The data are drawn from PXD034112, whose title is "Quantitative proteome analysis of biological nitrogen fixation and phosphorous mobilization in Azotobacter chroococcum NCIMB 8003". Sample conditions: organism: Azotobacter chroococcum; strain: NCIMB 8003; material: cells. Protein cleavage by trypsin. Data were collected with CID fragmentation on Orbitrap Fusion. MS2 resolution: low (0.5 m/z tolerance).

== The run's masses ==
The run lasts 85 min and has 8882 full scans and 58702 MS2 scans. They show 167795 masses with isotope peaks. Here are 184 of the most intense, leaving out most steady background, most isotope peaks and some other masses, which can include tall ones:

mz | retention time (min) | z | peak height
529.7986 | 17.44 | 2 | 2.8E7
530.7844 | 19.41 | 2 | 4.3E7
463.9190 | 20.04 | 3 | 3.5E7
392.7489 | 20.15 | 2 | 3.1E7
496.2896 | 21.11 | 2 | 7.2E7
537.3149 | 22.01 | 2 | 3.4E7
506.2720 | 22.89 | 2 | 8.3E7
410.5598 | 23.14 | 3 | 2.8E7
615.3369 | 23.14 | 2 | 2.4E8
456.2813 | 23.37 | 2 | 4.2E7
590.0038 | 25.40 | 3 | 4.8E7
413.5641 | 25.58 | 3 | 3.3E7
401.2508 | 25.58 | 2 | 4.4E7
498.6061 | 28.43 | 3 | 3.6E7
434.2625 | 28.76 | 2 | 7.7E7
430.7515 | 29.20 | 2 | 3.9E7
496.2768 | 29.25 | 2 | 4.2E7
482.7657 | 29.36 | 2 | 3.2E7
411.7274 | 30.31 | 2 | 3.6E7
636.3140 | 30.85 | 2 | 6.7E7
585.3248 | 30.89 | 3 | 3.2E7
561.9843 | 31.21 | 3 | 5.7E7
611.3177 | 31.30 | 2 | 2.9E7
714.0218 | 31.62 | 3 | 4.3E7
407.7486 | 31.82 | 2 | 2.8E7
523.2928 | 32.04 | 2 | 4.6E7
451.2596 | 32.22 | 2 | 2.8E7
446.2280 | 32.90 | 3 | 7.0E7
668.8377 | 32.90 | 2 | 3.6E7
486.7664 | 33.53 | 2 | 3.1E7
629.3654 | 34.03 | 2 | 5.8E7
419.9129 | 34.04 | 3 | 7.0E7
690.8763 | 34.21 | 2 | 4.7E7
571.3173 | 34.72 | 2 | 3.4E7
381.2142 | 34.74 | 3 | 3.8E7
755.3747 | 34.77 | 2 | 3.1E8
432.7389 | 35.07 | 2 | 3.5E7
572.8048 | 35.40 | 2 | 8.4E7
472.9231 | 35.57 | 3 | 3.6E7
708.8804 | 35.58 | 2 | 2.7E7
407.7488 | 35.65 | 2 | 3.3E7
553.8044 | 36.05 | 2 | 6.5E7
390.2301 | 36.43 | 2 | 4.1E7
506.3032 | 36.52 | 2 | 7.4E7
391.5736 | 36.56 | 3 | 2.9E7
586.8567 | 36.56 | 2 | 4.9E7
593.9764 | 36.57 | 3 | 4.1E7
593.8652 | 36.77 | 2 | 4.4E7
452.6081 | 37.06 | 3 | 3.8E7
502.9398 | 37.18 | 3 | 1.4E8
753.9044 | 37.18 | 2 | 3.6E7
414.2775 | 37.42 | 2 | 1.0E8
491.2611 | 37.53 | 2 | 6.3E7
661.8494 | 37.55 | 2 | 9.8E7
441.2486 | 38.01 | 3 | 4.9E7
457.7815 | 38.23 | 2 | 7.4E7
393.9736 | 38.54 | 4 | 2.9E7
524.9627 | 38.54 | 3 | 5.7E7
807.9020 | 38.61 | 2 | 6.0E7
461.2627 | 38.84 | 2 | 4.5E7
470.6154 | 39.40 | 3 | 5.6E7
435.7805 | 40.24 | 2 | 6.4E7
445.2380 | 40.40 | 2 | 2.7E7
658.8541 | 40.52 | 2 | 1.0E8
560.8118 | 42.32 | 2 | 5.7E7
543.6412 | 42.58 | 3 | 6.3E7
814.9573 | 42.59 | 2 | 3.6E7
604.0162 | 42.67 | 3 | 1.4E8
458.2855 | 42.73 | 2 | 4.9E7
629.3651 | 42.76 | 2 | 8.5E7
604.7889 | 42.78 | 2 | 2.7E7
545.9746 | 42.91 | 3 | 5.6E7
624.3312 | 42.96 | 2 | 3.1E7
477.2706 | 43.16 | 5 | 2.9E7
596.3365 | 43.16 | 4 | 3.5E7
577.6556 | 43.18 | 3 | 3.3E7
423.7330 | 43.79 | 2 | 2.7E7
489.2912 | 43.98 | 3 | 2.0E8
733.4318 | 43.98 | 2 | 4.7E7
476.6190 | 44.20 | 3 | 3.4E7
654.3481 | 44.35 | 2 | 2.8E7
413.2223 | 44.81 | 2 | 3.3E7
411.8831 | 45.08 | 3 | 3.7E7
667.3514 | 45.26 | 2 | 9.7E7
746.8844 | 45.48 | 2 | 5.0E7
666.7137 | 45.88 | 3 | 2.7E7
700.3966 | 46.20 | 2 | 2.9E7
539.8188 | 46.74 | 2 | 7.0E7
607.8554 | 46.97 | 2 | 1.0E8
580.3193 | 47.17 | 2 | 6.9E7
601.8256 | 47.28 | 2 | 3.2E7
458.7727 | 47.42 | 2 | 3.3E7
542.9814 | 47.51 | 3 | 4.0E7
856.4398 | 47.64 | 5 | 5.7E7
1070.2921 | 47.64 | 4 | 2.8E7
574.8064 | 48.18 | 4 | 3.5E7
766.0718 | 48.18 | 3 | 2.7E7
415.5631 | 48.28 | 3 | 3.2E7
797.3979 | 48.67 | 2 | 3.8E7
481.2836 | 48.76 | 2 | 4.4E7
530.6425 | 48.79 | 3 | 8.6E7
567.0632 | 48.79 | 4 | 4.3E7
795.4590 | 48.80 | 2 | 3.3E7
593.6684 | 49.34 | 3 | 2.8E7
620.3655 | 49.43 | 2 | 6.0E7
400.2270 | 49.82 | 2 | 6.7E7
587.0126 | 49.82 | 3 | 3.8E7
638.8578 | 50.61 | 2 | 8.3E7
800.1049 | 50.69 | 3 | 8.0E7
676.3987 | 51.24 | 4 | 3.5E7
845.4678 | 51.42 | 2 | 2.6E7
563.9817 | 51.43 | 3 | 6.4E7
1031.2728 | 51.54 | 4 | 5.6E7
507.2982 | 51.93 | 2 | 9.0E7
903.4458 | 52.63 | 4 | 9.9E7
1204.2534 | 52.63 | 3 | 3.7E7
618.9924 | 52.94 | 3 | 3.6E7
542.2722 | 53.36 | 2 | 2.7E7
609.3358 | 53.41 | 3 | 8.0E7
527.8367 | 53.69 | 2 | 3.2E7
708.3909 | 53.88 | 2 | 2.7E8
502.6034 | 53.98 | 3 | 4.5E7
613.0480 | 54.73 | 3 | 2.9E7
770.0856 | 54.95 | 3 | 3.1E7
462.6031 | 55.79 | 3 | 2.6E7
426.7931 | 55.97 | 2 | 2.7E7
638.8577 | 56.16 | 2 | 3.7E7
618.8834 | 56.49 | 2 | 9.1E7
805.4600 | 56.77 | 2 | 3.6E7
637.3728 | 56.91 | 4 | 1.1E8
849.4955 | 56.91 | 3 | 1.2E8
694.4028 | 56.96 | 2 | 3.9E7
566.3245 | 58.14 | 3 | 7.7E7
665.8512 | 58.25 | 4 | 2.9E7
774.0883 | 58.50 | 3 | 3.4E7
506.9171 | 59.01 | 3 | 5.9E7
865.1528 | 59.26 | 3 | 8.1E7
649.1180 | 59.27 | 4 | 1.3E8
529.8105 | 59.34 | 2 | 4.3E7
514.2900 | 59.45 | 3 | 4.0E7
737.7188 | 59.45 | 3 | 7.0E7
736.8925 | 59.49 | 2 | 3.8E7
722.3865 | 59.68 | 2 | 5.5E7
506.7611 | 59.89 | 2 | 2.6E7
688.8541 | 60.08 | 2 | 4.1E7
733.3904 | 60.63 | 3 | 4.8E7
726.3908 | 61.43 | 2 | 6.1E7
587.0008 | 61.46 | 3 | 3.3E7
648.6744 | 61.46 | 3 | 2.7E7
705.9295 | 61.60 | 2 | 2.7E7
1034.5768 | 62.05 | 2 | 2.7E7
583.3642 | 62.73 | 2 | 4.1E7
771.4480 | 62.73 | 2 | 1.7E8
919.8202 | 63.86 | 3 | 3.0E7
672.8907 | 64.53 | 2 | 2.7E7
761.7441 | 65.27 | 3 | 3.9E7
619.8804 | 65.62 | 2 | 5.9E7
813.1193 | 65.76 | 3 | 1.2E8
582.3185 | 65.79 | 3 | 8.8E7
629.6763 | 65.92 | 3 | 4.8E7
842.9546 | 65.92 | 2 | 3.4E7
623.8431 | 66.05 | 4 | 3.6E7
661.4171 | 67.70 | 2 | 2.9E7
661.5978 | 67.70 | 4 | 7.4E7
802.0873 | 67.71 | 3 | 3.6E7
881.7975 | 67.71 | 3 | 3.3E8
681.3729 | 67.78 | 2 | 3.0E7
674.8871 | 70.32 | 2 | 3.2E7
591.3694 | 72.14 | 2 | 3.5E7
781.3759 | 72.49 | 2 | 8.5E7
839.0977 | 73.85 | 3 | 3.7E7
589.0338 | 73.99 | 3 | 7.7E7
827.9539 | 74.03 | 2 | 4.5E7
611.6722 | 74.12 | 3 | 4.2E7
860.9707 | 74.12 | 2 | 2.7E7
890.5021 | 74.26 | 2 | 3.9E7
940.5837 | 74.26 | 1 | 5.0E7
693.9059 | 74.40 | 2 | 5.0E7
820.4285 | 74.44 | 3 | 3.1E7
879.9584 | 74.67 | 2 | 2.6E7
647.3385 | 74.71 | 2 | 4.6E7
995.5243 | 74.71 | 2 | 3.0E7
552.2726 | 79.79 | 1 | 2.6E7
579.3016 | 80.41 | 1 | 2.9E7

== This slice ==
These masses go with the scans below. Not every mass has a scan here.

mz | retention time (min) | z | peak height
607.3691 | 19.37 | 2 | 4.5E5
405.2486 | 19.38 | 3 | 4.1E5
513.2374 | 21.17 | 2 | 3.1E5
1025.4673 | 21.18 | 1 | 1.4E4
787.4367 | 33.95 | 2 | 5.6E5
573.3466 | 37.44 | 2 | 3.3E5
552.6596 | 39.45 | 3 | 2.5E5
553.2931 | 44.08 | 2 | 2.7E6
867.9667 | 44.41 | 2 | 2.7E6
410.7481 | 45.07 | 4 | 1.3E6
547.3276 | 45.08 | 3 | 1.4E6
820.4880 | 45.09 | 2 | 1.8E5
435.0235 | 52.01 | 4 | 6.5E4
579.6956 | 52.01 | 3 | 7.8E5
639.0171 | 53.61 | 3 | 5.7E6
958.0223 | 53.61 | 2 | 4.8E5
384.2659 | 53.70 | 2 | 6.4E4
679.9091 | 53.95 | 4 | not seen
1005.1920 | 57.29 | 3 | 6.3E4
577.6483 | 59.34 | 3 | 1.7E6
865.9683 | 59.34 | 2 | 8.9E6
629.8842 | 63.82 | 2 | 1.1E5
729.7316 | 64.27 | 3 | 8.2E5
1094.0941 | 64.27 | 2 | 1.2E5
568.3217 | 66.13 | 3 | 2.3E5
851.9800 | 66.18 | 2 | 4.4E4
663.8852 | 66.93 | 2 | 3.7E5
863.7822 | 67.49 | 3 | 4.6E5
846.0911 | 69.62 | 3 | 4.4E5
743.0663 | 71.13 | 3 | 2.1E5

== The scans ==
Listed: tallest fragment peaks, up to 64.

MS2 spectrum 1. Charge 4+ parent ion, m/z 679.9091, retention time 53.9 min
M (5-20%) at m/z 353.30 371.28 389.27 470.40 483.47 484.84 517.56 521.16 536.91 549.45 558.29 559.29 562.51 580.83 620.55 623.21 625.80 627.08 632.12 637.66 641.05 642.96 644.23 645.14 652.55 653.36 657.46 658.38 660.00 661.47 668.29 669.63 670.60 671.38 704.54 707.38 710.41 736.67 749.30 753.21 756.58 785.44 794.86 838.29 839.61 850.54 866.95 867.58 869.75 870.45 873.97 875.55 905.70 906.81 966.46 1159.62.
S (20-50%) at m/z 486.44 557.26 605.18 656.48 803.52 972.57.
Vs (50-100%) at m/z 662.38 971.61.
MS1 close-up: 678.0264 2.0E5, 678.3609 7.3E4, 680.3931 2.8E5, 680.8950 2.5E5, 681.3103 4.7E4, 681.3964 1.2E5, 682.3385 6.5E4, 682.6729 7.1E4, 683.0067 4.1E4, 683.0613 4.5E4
Fragment ions: no assignments
Peptide: not identified

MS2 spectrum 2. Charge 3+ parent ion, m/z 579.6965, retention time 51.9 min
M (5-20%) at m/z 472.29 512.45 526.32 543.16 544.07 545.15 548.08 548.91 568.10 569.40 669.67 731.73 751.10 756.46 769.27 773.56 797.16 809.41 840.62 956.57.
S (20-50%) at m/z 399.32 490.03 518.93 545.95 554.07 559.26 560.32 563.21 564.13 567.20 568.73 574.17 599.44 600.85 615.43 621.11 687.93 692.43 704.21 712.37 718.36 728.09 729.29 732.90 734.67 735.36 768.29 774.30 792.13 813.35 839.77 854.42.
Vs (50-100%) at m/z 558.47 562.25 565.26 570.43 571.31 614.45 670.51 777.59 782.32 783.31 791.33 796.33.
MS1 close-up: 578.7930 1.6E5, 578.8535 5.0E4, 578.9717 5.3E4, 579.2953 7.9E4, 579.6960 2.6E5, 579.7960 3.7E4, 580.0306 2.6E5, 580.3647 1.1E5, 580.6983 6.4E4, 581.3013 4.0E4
Fragment ions: 614.45 [y5] | 734.67 [y13^2] | 791.33 [y14^2] | 599.44 [b5] | 712.37 [b6] | 854.42 [b8] | 562.25 [b10^2] | 718.36 [b13^2] | 615.43 [y5 isotope]
Peptide: RIETVLAAIRPTLQR
Probability correct: 80%
Could also be: other (20%)

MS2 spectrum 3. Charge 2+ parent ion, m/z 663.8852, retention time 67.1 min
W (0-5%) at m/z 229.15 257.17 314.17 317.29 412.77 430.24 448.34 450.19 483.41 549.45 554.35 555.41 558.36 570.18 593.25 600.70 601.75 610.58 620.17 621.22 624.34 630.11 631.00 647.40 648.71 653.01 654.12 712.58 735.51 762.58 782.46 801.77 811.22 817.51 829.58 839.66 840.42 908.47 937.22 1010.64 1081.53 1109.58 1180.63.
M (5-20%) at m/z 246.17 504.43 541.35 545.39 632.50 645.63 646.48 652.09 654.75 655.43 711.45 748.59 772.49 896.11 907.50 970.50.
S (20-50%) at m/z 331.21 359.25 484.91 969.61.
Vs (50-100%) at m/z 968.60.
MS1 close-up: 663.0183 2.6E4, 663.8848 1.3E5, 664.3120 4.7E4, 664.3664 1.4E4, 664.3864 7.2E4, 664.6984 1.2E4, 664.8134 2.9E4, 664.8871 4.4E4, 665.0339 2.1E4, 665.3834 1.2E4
Fragment ions: 317.29 [y3] | 545.39 [y5] | 772.49 [y7] | 968.60 [y9] | 484.91 [y9^2] | 541.35 [y10^2] | 246.17 [b3] | 359.25 [b4] | 555.41 [b6] | 782.46 [b8] | 1010.64 [b10] | 1109.58 [b11] | 1180.63 [b12] | 331.21 [a4] | 969.61 [y9 isotope]
Peptide: GMGLPVVQDIVAK
Probability correct: 99%

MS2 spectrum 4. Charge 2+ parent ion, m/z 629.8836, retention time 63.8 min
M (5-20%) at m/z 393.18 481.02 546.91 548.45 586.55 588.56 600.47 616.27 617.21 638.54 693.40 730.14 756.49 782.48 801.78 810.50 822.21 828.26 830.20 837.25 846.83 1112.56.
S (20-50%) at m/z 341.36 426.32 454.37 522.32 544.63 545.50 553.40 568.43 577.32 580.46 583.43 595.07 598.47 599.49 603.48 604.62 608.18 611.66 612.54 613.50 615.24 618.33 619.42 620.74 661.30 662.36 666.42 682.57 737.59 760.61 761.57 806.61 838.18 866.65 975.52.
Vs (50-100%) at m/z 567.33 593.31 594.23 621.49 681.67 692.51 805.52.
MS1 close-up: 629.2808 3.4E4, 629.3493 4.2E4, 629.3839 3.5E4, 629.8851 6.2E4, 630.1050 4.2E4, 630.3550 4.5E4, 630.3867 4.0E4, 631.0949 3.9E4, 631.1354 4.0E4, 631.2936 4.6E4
Fragment ions: 393.18 [y3] | 522.32 [y4] | 593.31 [y5] | 692.51 [y6] | 805.52 [y7] | 975.52 [y9] | 580.46 [y11^2] | 341.36 [b4] | 454.37 [b5] | 666.42 [b7] | 737.59 [b8] | 866.65 [b9] | 1112.56 [b11] | 426.32 [a5] | 638.54 [a7] | 620.74 [precursor-H2O^2] | 693.40 [y6 isotope] | 806.61 [y7 isotope]
Peptide: VALGLIVAEM(+15.99)VK
Probability correct: 99%

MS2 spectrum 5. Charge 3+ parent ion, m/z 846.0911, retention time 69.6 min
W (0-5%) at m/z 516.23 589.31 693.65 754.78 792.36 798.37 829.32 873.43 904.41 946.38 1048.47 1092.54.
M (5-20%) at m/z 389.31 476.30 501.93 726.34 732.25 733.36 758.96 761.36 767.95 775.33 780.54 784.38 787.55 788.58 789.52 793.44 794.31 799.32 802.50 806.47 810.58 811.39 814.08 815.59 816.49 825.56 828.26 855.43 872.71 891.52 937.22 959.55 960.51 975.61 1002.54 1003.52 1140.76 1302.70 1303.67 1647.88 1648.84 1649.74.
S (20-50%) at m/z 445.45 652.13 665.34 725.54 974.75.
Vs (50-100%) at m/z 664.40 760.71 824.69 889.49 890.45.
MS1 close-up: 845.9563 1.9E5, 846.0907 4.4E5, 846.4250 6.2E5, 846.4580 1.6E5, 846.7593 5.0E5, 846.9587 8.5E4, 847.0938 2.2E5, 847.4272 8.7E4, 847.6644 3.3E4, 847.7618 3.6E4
Fragment ions: 664.40 [y6] | 792.36 [y7] | 889.49 [y8] | 445.45 [y8^2] | 1002.54 [y9] | 501.93 [y9^2] | 872.71 [y16^2] | 946.38 [y17^2] | 974.75 [y18^2] | 1048.47 [y19^2] | 760.71 [y21^3] | 784.38 [y22^3] | 589.31 [b6] | 793.44 [b8] | 767.95 [b15^2] | 1647.88 [b16] | 824.69 [b16^2] | 815.59 [b16-H2O^2] | 937.22 [b18^2 or y17-H2O^2] | 665.34 [y6 isotope] | 890.45 [y8 isotope]
Peptide: ADAPSFGFGPGDKTWLPQPASYAR
Probability correct: 90%

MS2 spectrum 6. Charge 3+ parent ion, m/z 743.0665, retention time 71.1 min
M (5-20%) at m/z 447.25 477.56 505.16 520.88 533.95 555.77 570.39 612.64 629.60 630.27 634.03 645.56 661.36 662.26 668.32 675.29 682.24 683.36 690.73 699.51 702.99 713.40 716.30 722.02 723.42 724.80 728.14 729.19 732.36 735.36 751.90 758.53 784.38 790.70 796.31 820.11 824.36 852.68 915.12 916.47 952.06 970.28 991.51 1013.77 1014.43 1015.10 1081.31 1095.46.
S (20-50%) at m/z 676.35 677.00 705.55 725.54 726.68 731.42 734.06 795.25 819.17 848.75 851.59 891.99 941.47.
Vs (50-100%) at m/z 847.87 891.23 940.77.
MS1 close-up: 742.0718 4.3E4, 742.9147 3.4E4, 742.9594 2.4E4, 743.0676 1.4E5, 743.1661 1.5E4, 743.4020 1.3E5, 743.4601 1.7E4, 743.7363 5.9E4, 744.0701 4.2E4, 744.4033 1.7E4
Fragment ions: 661.36 [y5] | 612.64 [y10^2] | 734.06 [y12^2] | 790.70 [y13^2] | 819.17 [y14^2] | 847.87 [y15^2] | 891.23 [y16^2] | 940.77 [y17^2] | 447.25 [b4] | 630.27 [b7-H2O] | 676.35 [y11^2 or y18^3]
Peptide: LSM(+15.99)VSGGLDQLAHIQPLFER
Probability correct: 99%

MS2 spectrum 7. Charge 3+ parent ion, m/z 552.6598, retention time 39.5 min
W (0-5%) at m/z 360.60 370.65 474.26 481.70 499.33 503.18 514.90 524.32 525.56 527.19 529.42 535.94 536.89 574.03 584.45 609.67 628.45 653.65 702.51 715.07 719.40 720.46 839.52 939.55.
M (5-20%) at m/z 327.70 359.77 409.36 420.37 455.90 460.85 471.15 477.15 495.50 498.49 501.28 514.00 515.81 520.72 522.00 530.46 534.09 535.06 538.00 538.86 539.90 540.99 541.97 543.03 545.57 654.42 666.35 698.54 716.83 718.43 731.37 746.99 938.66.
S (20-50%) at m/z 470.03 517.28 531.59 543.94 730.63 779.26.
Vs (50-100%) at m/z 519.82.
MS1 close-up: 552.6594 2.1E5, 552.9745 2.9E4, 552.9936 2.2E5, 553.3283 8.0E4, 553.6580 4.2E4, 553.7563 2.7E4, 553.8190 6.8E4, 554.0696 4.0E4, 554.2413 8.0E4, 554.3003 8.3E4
Fragment ions: 474.26 [y4] | 718.43 [y6] | 359.77 [y6^2] | 409.36 [y7^2] | 628.45 [y11^2] | 730.63 [y13^2] | 779.26 [y14^2] | 519.82 [y14^3] | 654.42 [b6] | 839.52 [b8] | 938.66 [b9] | 470.03 [b9^2] | 719.40 [y6 isotope] | 939.55 [b9 isotope]
Peptide: VPGFRPGKVPM(+15.99)SVIR
Probability correct: 99%

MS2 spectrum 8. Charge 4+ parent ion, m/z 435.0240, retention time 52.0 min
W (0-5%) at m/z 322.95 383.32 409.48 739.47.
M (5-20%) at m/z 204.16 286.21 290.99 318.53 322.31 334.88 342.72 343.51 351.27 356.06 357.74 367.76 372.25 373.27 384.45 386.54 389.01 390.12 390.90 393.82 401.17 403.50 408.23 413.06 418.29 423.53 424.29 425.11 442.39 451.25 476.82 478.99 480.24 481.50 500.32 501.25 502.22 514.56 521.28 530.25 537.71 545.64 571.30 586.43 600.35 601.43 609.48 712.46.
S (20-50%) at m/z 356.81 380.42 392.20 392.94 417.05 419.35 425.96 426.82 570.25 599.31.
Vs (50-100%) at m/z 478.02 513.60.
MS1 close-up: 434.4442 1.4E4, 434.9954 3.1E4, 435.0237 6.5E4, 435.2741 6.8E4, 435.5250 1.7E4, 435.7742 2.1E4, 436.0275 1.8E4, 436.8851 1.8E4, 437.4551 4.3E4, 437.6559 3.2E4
Fragment ions: 442.39 [y7^2] | 478.02 [y8^2] | 513.60 [y9^2] | 342.72 [y9^3] | 570.25 [y10^2] | 380.42 [y10^3] | 500.32 [b4] | 599.31 [b5] | 712.46 [b6] | 356.81 [b6^2] | 392.20 [b7^2] | 286.21 [y2-NH3] | 600.35 [b5 isotope]
Peptide: RIETVLAAIRPTLQR
Probability correct: 85%
Could also be: other (15%)

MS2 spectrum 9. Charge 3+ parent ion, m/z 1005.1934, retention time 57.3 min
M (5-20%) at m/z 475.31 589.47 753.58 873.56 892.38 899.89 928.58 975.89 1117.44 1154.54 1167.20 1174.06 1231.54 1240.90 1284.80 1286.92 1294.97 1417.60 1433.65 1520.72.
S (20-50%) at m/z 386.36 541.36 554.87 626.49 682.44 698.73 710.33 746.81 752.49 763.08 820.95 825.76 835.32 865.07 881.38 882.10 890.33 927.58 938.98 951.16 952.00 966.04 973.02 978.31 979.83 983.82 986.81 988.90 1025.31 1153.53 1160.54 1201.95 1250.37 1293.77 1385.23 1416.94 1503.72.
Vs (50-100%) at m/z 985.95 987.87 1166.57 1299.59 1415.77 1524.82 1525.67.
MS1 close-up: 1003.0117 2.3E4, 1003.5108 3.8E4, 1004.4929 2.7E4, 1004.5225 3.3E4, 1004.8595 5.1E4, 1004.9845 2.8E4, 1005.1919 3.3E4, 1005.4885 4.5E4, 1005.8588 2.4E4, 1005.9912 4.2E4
Fragment ions: no assignments
Peptide: unassigned

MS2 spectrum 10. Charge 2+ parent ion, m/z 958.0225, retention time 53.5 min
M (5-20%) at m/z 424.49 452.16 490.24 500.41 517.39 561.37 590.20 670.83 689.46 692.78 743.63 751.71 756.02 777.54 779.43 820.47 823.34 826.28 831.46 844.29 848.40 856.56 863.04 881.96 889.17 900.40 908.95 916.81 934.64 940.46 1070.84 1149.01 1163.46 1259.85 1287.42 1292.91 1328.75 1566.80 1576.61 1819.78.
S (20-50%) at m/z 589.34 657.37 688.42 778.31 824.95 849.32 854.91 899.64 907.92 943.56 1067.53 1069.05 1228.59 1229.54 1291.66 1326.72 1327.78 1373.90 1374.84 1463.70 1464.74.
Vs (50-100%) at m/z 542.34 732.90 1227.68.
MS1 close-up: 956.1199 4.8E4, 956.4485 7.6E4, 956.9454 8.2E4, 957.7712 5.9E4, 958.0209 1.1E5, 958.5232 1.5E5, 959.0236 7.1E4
Fragment ions: 542.34 [y6] | 657.37 [y7] | 1067.53 [y11] | 1227.68 [y12] | 1326.72 [y13] | 1463.70 [y14] | 452.16 [b5] | 589.34 [b6] | 688.42 [b7] | 848.40 [b8] | 899.64 [y18-H2O^2] | 831.46 [b8-NH3] | 1566.80 [b16-H2O] | 561.37 [a6] | 820.47 [a8] | 590.20 [b6 isotope] | 689.46 [b7 isotope] | 1228.59 [y12 isotope] | 1327.78 [y13 isotope]
Peptide: VPAAIHVC(+57.02)PEAIDGGPLAK
Probability correct: 99%

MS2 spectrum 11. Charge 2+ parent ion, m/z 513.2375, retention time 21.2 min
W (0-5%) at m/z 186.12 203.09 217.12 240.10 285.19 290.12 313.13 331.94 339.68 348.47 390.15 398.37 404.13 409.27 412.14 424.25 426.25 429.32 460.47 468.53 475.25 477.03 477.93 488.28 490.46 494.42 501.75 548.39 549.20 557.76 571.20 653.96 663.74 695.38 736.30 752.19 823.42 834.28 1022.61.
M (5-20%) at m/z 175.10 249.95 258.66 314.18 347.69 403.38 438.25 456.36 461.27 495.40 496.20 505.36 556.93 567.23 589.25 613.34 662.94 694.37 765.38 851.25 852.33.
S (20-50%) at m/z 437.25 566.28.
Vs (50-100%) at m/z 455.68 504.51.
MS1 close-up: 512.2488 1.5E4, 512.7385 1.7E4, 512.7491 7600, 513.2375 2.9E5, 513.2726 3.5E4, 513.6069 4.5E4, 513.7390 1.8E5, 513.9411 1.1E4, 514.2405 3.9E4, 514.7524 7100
Fragment ions: 290.12 [y2] | 437.25 [y3] | 566.28 [y4] | 694.37 [y5] | 347.69 [y5^2] | 823.42 [y6] | 455.68 [y7^2] | 203.09 [b2] | 589.25 [b5] | 736.30 [b6] | 851.25 [b7] | 403.38 [y6-H2O^2] | 314.18 [b3-H2O] | 571.20 [b5-H2O] | 834.28 [b7-NH3] | 175.10 [y1 or a2] | 504.51 [precursor-H2O^2] | 438.25 [y3 isotope] | 567.23 [y4 isotope] | 695.38 [y5 isotope]
Peptide: DSEKEFDR
Probability correct: 99%

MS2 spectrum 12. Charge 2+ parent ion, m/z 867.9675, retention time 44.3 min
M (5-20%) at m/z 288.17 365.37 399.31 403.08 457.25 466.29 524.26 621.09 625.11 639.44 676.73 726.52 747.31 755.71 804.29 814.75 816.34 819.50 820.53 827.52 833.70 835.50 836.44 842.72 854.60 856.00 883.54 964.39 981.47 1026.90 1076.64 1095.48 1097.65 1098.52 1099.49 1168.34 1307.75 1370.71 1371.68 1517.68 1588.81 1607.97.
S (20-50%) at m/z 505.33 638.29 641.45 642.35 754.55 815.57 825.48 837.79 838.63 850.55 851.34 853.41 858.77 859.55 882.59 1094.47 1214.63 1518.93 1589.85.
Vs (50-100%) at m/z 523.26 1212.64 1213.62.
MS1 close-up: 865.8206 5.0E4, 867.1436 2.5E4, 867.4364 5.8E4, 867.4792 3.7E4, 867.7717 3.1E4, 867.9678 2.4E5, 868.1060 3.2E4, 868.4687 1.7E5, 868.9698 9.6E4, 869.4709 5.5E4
Fragment ions: no assignments
Peptide: unassigned

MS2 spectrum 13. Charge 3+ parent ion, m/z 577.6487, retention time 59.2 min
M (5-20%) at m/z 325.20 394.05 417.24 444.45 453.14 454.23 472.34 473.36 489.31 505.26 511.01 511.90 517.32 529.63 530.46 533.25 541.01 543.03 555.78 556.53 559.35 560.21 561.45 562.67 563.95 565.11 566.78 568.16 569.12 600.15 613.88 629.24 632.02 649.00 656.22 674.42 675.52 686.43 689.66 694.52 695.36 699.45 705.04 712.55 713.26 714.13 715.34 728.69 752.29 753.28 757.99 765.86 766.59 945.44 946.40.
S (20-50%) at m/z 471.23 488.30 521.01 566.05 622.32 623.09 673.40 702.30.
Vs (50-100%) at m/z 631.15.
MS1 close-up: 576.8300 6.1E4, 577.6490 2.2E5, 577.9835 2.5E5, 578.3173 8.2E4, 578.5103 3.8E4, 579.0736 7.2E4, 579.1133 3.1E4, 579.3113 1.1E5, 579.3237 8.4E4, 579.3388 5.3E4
Fragment ions: 417.24 [y4] | 488.30 [y5] | 559.35 [y6] | 673.40 [y7] | 444.45 [y9^2] | 631.15 [y12^2] | 471.23 [b5] | 715.34 [b7] | 945.44 [b9] | 325.20 [b4-H2O] | 521.01 [b10-H2O^2] | 472.34 [b5 isotope] | 489.31 [y5 isotope] | 674.42 [y7 isotope]
Peptide: AGTIQPFETLNAAAQAK
Probability correct: 99%

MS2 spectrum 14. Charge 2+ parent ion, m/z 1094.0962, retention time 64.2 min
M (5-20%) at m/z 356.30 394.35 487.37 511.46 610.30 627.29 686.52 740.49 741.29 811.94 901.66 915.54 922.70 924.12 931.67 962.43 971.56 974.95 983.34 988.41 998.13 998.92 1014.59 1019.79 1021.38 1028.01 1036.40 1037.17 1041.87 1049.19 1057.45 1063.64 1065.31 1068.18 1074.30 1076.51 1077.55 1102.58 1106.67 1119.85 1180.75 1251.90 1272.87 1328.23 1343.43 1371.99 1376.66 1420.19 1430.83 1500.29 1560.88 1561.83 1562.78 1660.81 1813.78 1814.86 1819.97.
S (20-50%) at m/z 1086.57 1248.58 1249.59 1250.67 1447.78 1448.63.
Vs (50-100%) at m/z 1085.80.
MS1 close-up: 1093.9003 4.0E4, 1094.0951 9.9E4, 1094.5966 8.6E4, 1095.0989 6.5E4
Fragment ions: 487.37 [y4] | 686.52 [y6] | 931.67 [y9] | 988.41 [y10] | 1248.58 [y12] | 1376.66 [y13] | 1447.78 [y14] | 1560.88 [y15] | 627.29 [b6] | 740.49 [b7] | 1102.58 [b10] | 1343.43 [b13] | 1430.83 [b14] | 1813.78 [b18] | 356.30 [y3-H2O] | 971.56 [y10-NH3] | 511.46 [b5-NH3] | 610.30 [b6-NH3] | 922.70 [b9-NH3]
Peptide: SALQQVIAQYPGSSAAQLAQR
Probability correct: 99%

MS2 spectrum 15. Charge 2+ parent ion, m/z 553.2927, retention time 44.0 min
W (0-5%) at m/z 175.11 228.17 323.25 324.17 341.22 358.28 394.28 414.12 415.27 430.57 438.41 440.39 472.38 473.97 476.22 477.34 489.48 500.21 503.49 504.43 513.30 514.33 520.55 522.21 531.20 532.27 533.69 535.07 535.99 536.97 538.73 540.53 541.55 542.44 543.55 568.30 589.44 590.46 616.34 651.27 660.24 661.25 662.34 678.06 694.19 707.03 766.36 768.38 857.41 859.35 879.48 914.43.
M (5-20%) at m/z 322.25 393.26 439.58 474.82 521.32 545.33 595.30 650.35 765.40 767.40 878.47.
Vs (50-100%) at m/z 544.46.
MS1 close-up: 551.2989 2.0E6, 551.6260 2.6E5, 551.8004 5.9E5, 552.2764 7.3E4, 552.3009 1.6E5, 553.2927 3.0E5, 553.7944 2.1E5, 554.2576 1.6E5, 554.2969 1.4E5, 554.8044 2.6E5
Fragment ions: 175.11 [y1] | 322.25 [y2] | 393.26 [y3] | 521.32 [y4] | 650.35 [y5] | 765.40 [y6] | 878.47 [y7] | 439.58 [y7^2] | 489.48 [y8^2] | 767.40 [b7-NH3] | 914.43 [b8-NH3] | 544.46 [precursor-H2O^2] | 394.28 [y3 isotope] | 651.27 [y5 isotope] | 768.38 [b7-NH3 isotope] | 879.48 [y7 isotope]
Peptide: QVLDEQAFR
Probability correct: 99%

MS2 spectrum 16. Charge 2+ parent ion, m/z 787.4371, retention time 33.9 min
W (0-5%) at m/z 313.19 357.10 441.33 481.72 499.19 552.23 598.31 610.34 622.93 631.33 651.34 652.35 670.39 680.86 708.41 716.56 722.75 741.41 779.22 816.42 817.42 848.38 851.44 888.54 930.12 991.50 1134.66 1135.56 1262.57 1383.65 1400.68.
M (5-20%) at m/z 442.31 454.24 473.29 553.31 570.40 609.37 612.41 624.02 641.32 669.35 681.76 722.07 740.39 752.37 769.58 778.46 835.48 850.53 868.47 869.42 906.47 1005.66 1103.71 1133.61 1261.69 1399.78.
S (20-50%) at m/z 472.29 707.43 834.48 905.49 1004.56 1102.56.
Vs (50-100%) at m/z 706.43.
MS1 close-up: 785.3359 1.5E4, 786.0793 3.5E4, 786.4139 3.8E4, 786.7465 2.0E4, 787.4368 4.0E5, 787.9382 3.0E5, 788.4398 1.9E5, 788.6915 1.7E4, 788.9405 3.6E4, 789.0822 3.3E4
Fragment ions: 472.29 [y4] | 609.37 [y5] | 706.43 [y6] | 834.48 [y7] | 905.49 [y8] | 1004.56 [y9] | 1133.61 [y10] | 1261.69 [y11] | 631.33 [y11^2] | 680.86 [y12^2] | 716.56 [y13^2] | 313.19 [b4] | 441.33 [b5] | 570.40 [b6] | 669.35 [b7] | 740.39 [b8] | 868.47 [b9] | 1102.56 [b11] | 1399.78 [b14] | 454.24 [y4-H2O] | 816.42 [y7-H2O] | 817.42 [y7-NH3] | 888.54 [y8-NH3] | 552.23 [b6-H2O] | 553.31 [b6-NH3] | 651.34 [b7-H2O] | 850.53 [b9-H2O] | 641.32 [a7] | 778.46 [precursor-H2O^2] | 473.29 [y4 isotope] | 610.34 [y5 isotope] | 670.39 [b7 isotope] | 707.43 [y6 isotope] | 741.41 [b8 isotope] | 835.48 [y7 isotope] | 869.42 [b9 isotope] | 906.47 [y8 isotope] | 1005.66 [y9 isotope] | 1103.71 [b11 isotope] | 1134.66 [y10 isotope] | 1262.57 [y11 isotope] | 1400.68 [b14 isotope]
Peptide: AAAVQEVAQPHPSIR
Probability correct: 99%

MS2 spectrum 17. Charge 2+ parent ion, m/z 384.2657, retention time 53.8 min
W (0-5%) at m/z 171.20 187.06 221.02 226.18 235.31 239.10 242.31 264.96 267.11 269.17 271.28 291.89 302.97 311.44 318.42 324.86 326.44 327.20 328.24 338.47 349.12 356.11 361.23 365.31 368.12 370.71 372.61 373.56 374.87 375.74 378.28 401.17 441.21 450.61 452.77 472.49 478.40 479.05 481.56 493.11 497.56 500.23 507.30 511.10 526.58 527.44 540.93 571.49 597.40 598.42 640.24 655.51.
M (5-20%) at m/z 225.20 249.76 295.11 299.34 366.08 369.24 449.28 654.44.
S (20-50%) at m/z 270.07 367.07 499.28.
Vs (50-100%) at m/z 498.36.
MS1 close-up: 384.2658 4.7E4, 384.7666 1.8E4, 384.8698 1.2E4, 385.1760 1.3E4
Fragment ions: 401.17 [y3] | 498.36 [y4] | 597.40 [y5] | 299.34 [y5^2] | 654.44 [y6] | 171.20 [b2] | 270.07 [b3] | 367.07 [b4] | 242.31 [a3] | 368.12 [b4 isotope] | 499.28 [y4 isotope] | 655.51 [y6 isotope]
Peptide: LGVPLLR
Probability correct: 90%

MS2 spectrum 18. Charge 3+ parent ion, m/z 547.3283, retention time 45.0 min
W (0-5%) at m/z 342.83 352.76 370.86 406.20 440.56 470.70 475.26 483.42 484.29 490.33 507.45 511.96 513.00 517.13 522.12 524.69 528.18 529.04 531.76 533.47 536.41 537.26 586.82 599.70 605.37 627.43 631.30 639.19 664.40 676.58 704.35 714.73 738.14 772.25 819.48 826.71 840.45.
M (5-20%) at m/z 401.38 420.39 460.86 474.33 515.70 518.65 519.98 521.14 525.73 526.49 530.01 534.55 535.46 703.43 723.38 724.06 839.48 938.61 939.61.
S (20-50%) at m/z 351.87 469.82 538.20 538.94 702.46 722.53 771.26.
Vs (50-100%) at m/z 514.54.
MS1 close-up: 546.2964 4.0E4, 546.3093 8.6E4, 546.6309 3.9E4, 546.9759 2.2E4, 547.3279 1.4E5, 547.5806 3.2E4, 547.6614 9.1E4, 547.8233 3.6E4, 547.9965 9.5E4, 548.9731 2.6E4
Compared with scan 7, the neutral mass is about 15.99 Da lighter. The peaks in common include that scan's b8, b9, b9^2 and y4. Shifted by that mass, divided by the ion's charge: scan 7's y6 to 702.46, y6^2 to 351.87, y13^2 to 722.53, y14^2 to 771.26, y14^3 to 514.54.
Fragment ions: 474.33 [y4] | 605.37 [y5] | 702.46 [y6] | 351.87 [y6^2] | 722.53 [y13^2] | 771.26 [y14^2] | 514.54 [y14^3] | 839.48 [b8] | 420.39 [b8^2] | 938.61 [b9] | 469.82 [b9^2] | 518.65 [b10^2] | 460.86 [b9-H2O^2] | 475.26 [y4 isotope] | 703.43 [y6 isotope] | 840.45 [b8 isotope] | 939.61 [b9 isotope]
Peptide: VPGFRPGKVPMSVIR
Probability correct: 99%

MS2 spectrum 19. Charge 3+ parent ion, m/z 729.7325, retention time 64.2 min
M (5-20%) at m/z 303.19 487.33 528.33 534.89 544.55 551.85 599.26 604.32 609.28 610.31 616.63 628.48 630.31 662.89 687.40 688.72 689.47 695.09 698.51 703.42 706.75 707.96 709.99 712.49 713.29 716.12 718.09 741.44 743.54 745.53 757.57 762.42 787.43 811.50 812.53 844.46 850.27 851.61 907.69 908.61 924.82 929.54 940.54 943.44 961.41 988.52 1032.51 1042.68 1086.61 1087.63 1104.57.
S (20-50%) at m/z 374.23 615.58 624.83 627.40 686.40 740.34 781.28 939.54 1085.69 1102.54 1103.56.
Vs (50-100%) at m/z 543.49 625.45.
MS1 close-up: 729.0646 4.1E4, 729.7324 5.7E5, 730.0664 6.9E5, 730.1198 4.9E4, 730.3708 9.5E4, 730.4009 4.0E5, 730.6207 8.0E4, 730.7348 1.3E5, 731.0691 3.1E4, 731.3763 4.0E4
The same neutral mass as scan 14, in a different charge state and at about the same time. Shared peaks include that scan's b6, b10, y4, y6 and y10.
Fragment ions: 303.19 [y2] | 374.23 [y3] | 487.33 [y4] | 686.40 [y6] | 757.57 [y7] | 844.46 [y8] | 988.52 [y10] | 1085.69 [y11] | 543.49 [y11^2] | 624.83 [y12^2] | 781.28 [y15^2] | 528.33 [b5] | 627.40 [b6] | 811.50 [b8] | 939.54 [b9] | 1102.54 [b10] | 551.85 [b10^2] | 907.69 [b18^2] | 610.31 [b6-NH3] | 712.49 [a7] | 740.34 [b7 or y7-NH3] | 687.40 [y6 isotope] | 812.53 [b8 isotope] | 940.54 [b9 isotope] | 1086.61 [y11 isotope]
Peptide: SALQQVIAQYPGSSAAQLAQR
Probability correct: 99%

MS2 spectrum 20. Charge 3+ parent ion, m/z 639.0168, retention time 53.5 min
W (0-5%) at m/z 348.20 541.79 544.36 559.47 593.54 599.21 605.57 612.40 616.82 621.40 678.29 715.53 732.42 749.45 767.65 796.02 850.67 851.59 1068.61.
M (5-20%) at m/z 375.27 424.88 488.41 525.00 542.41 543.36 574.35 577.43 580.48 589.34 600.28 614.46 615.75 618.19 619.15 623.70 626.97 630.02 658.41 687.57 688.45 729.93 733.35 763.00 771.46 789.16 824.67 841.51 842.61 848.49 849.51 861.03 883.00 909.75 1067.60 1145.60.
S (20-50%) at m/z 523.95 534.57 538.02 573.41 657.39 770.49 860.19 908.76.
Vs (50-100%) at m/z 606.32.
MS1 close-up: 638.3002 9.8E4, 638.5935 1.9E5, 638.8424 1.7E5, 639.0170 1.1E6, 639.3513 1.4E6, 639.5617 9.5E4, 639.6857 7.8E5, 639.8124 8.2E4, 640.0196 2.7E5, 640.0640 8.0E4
The same neutral mass as scan 10, at another charge and at about the same time. The peaks in common include that scan's b6, b8, y6, y7 and y11.
Fragment ions: 542.41 [y6] | 657.39 [y7] | 770.49 [y8] | 841.51 [y9] | 1067.60 [y11] | 534.57 [y11^2] | 614.46 [y12^2] | 732.42 [y14^2] | 789.16 [y15^2] | 860.19 [y17^2] | 908.76 [y18^2] | 606.32 [y18^3] | 589.34 [b6] | 848.49 [b8] | 424.88 [b8^2] | 538.02 [b10^2] | 1145.60 [b11] | 573.41 [b11^2] | 630.02 [b12^2] | 687.57 [b13^2] | 543.36 [y6 isotope] | 658.41 [y7 isotope] | 771.46 [y8 isotope] | 842.61 [y9 isotope] | 1068.61 [y11 isotope]
Peptide: VPAAIHVC(+57.02)PEAIDGGPLAK
Probability correct: 99%

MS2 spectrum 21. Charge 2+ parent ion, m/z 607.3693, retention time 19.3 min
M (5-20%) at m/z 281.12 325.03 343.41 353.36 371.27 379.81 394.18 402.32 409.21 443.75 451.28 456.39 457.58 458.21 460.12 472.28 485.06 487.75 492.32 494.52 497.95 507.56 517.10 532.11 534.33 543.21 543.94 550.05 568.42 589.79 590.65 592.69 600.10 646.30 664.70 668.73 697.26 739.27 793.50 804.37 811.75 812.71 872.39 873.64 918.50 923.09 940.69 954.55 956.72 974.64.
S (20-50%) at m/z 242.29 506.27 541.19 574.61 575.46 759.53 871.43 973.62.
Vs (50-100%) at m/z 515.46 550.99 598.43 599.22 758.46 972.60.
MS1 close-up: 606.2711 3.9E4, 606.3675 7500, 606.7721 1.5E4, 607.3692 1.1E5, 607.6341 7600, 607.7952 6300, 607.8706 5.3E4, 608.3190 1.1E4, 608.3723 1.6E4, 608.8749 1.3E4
Fragment ions: 758.46 [y6] | 379.81 [y6^2] | 871.43 [y7] | 972.60 [y8] | 550.99 [y9^2] | 242.29 [b2] | 343.41 [b3] | 456.39 [b4] | 954.55 [y8-H2O] | 793.50 [b7-H2O] | 598.43 [precursor-H2O^2] | 759.53 [y6 isotope] | 872.39 [y7 isotope] | 973.62 [y8 isotope]
Peptide: IKTLPEEKQK
Probability correct: 90%

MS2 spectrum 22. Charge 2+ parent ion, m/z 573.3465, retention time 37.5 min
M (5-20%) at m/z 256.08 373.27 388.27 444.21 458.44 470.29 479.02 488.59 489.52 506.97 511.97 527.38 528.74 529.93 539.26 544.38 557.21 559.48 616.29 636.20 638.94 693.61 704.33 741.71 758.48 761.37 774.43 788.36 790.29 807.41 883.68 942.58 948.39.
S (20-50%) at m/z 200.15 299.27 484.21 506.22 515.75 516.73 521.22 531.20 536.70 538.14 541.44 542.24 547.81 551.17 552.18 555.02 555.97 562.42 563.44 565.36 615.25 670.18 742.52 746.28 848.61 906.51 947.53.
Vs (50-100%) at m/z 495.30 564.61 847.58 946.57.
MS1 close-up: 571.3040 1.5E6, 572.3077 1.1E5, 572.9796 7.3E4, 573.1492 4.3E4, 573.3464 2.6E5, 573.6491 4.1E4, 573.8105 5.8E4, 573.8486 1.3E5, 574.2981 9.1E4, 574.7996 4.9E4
Fragment ions: 388.27 [y4] | 544.38 [y6] | 615.25 [y7] | 746.28 [y8] | 847.58 [y9] | 946.57 [y10] | 538.14 [y11^2] | 200.15 [b2] | 299.27 [b3] | 531.20 [b5] | 758.48 [b8] | 942.58 [b10] | 470.29 [y5-NH3] | 527.38 [y6-NH3] | 564.61 [precursor-H2O^2] | 616.29 [y7 isotope] | 848.61 [y9 isotope] | 947.53 [y10 isotope]
Peptide: AKVTMAGVAIGK
Probability correct: 99%

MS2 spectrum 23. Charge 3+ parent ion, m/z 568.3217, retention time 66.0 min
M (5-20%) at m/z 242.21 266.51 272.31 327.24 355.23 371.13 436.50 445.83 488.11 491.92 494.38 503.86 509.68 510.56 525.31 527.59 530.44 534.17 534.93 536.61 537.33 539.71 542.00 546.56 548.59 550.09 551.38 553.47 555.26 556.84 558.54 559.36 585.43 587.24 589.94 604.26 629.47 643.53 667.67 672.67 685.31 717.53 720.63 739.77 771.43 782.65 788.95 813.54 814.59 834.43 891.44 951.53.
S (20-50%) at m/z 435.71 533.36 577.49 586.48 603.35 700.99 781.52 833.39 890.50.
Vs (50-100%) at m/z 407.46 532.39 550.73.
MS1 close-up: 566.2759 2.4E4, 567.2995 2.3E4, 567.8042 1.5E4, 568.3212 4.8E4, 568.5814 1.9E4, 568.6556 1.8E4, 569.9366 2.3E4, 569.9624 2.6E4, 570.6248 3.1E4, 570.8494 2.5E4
Fragment ions: 532.39 [y4] | 603.35 [y5] | 813.54 [y7] | 407.46 [y7^2] | 435.71 [y8^2] | 509.68 [y9^2] | 327.24 [b3] | 833.39 [b7] | 890.50 [b8] | 445.83 [b8^2] | 494.38 [b9^2] | 550.73 [b10^2] | 586.48 [b11^2] | 542.00 [b10-H2O^2] | 577.49 [b11-H2O^2] | 533.36 [y4 isotope] | 604.26 [y5 isotope] | 814.59 [y7 isotope] | 834.43 [b7 isotope] | 891.44 [b8 isotope]
Peptide: VAREETFGPLAPLFR
Probability correct: 95%

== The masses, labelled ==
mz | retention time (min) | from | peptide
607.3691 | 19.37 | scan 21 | IKTLPEEKQK
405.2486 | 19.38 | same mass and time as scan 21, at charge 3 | IKTLPEEKQK
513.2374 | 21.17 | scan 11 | DSEKEFDR
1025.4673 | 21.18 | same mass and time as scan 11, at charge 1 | DSEKEFDR
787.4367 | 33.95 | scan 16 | AAAVQEVAQPHPSIR
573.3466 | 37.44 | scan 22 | AKVTMAGVAIGK
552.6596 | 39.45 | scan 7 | VPGFRPGKVPM(+15.99)SVIR
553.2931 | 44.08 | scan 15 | QVLDEQAFR
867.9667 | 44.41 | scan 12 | no label
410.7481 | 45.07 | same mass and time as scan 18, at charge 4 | VPGFRPGKVPMSVIR
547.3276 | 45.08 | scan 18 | VPGFRPGKVPMSVIR
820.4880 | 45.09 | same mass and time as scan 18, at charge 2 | VPGFRPGKVPMSVIR
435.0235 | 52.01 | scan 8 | RIETVLAAIRPTLQR
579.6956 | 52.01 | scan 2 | RIETVLAAIRPTLQR (uncertain)
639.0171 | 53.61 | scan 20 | VPAAIHVC(+57.02)PEAIDGGPLAK
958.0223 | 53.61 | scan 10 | VPAAIHVC(+57.02)PEAIDGGPLAK
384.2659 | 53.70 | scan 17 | LGVPLLR
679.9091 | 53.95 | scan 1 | no label
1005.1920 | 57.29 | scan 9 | no label
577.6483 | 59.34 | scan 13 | AGTIQPFETLNAAAQAK
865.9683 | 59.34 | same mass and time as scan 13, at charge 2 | AGTIQPFETLNAAAQAK
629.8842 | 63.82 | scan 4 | VALGLIVAEM(+15.99)VK
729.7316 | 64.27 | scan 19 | SALQQVIAQYPGSSAAQLAQR
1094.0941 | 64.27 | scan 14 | SALQQVIAQYPGSSAAQLAQR
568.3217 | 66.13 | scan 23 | VAREETFGPLAPLFR
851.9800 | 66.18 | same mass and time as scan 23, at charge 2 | VAREETFGPLAPLFR
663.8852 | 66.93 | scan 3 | GMGLPVVQDIVAK
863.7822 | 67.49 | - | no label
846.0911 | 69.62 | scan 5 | ADAPSFGFGPGDKTWLPQPASYAR
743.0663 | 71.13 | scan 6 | LSM(+15.99)VSGGLDQLAHIQPLFER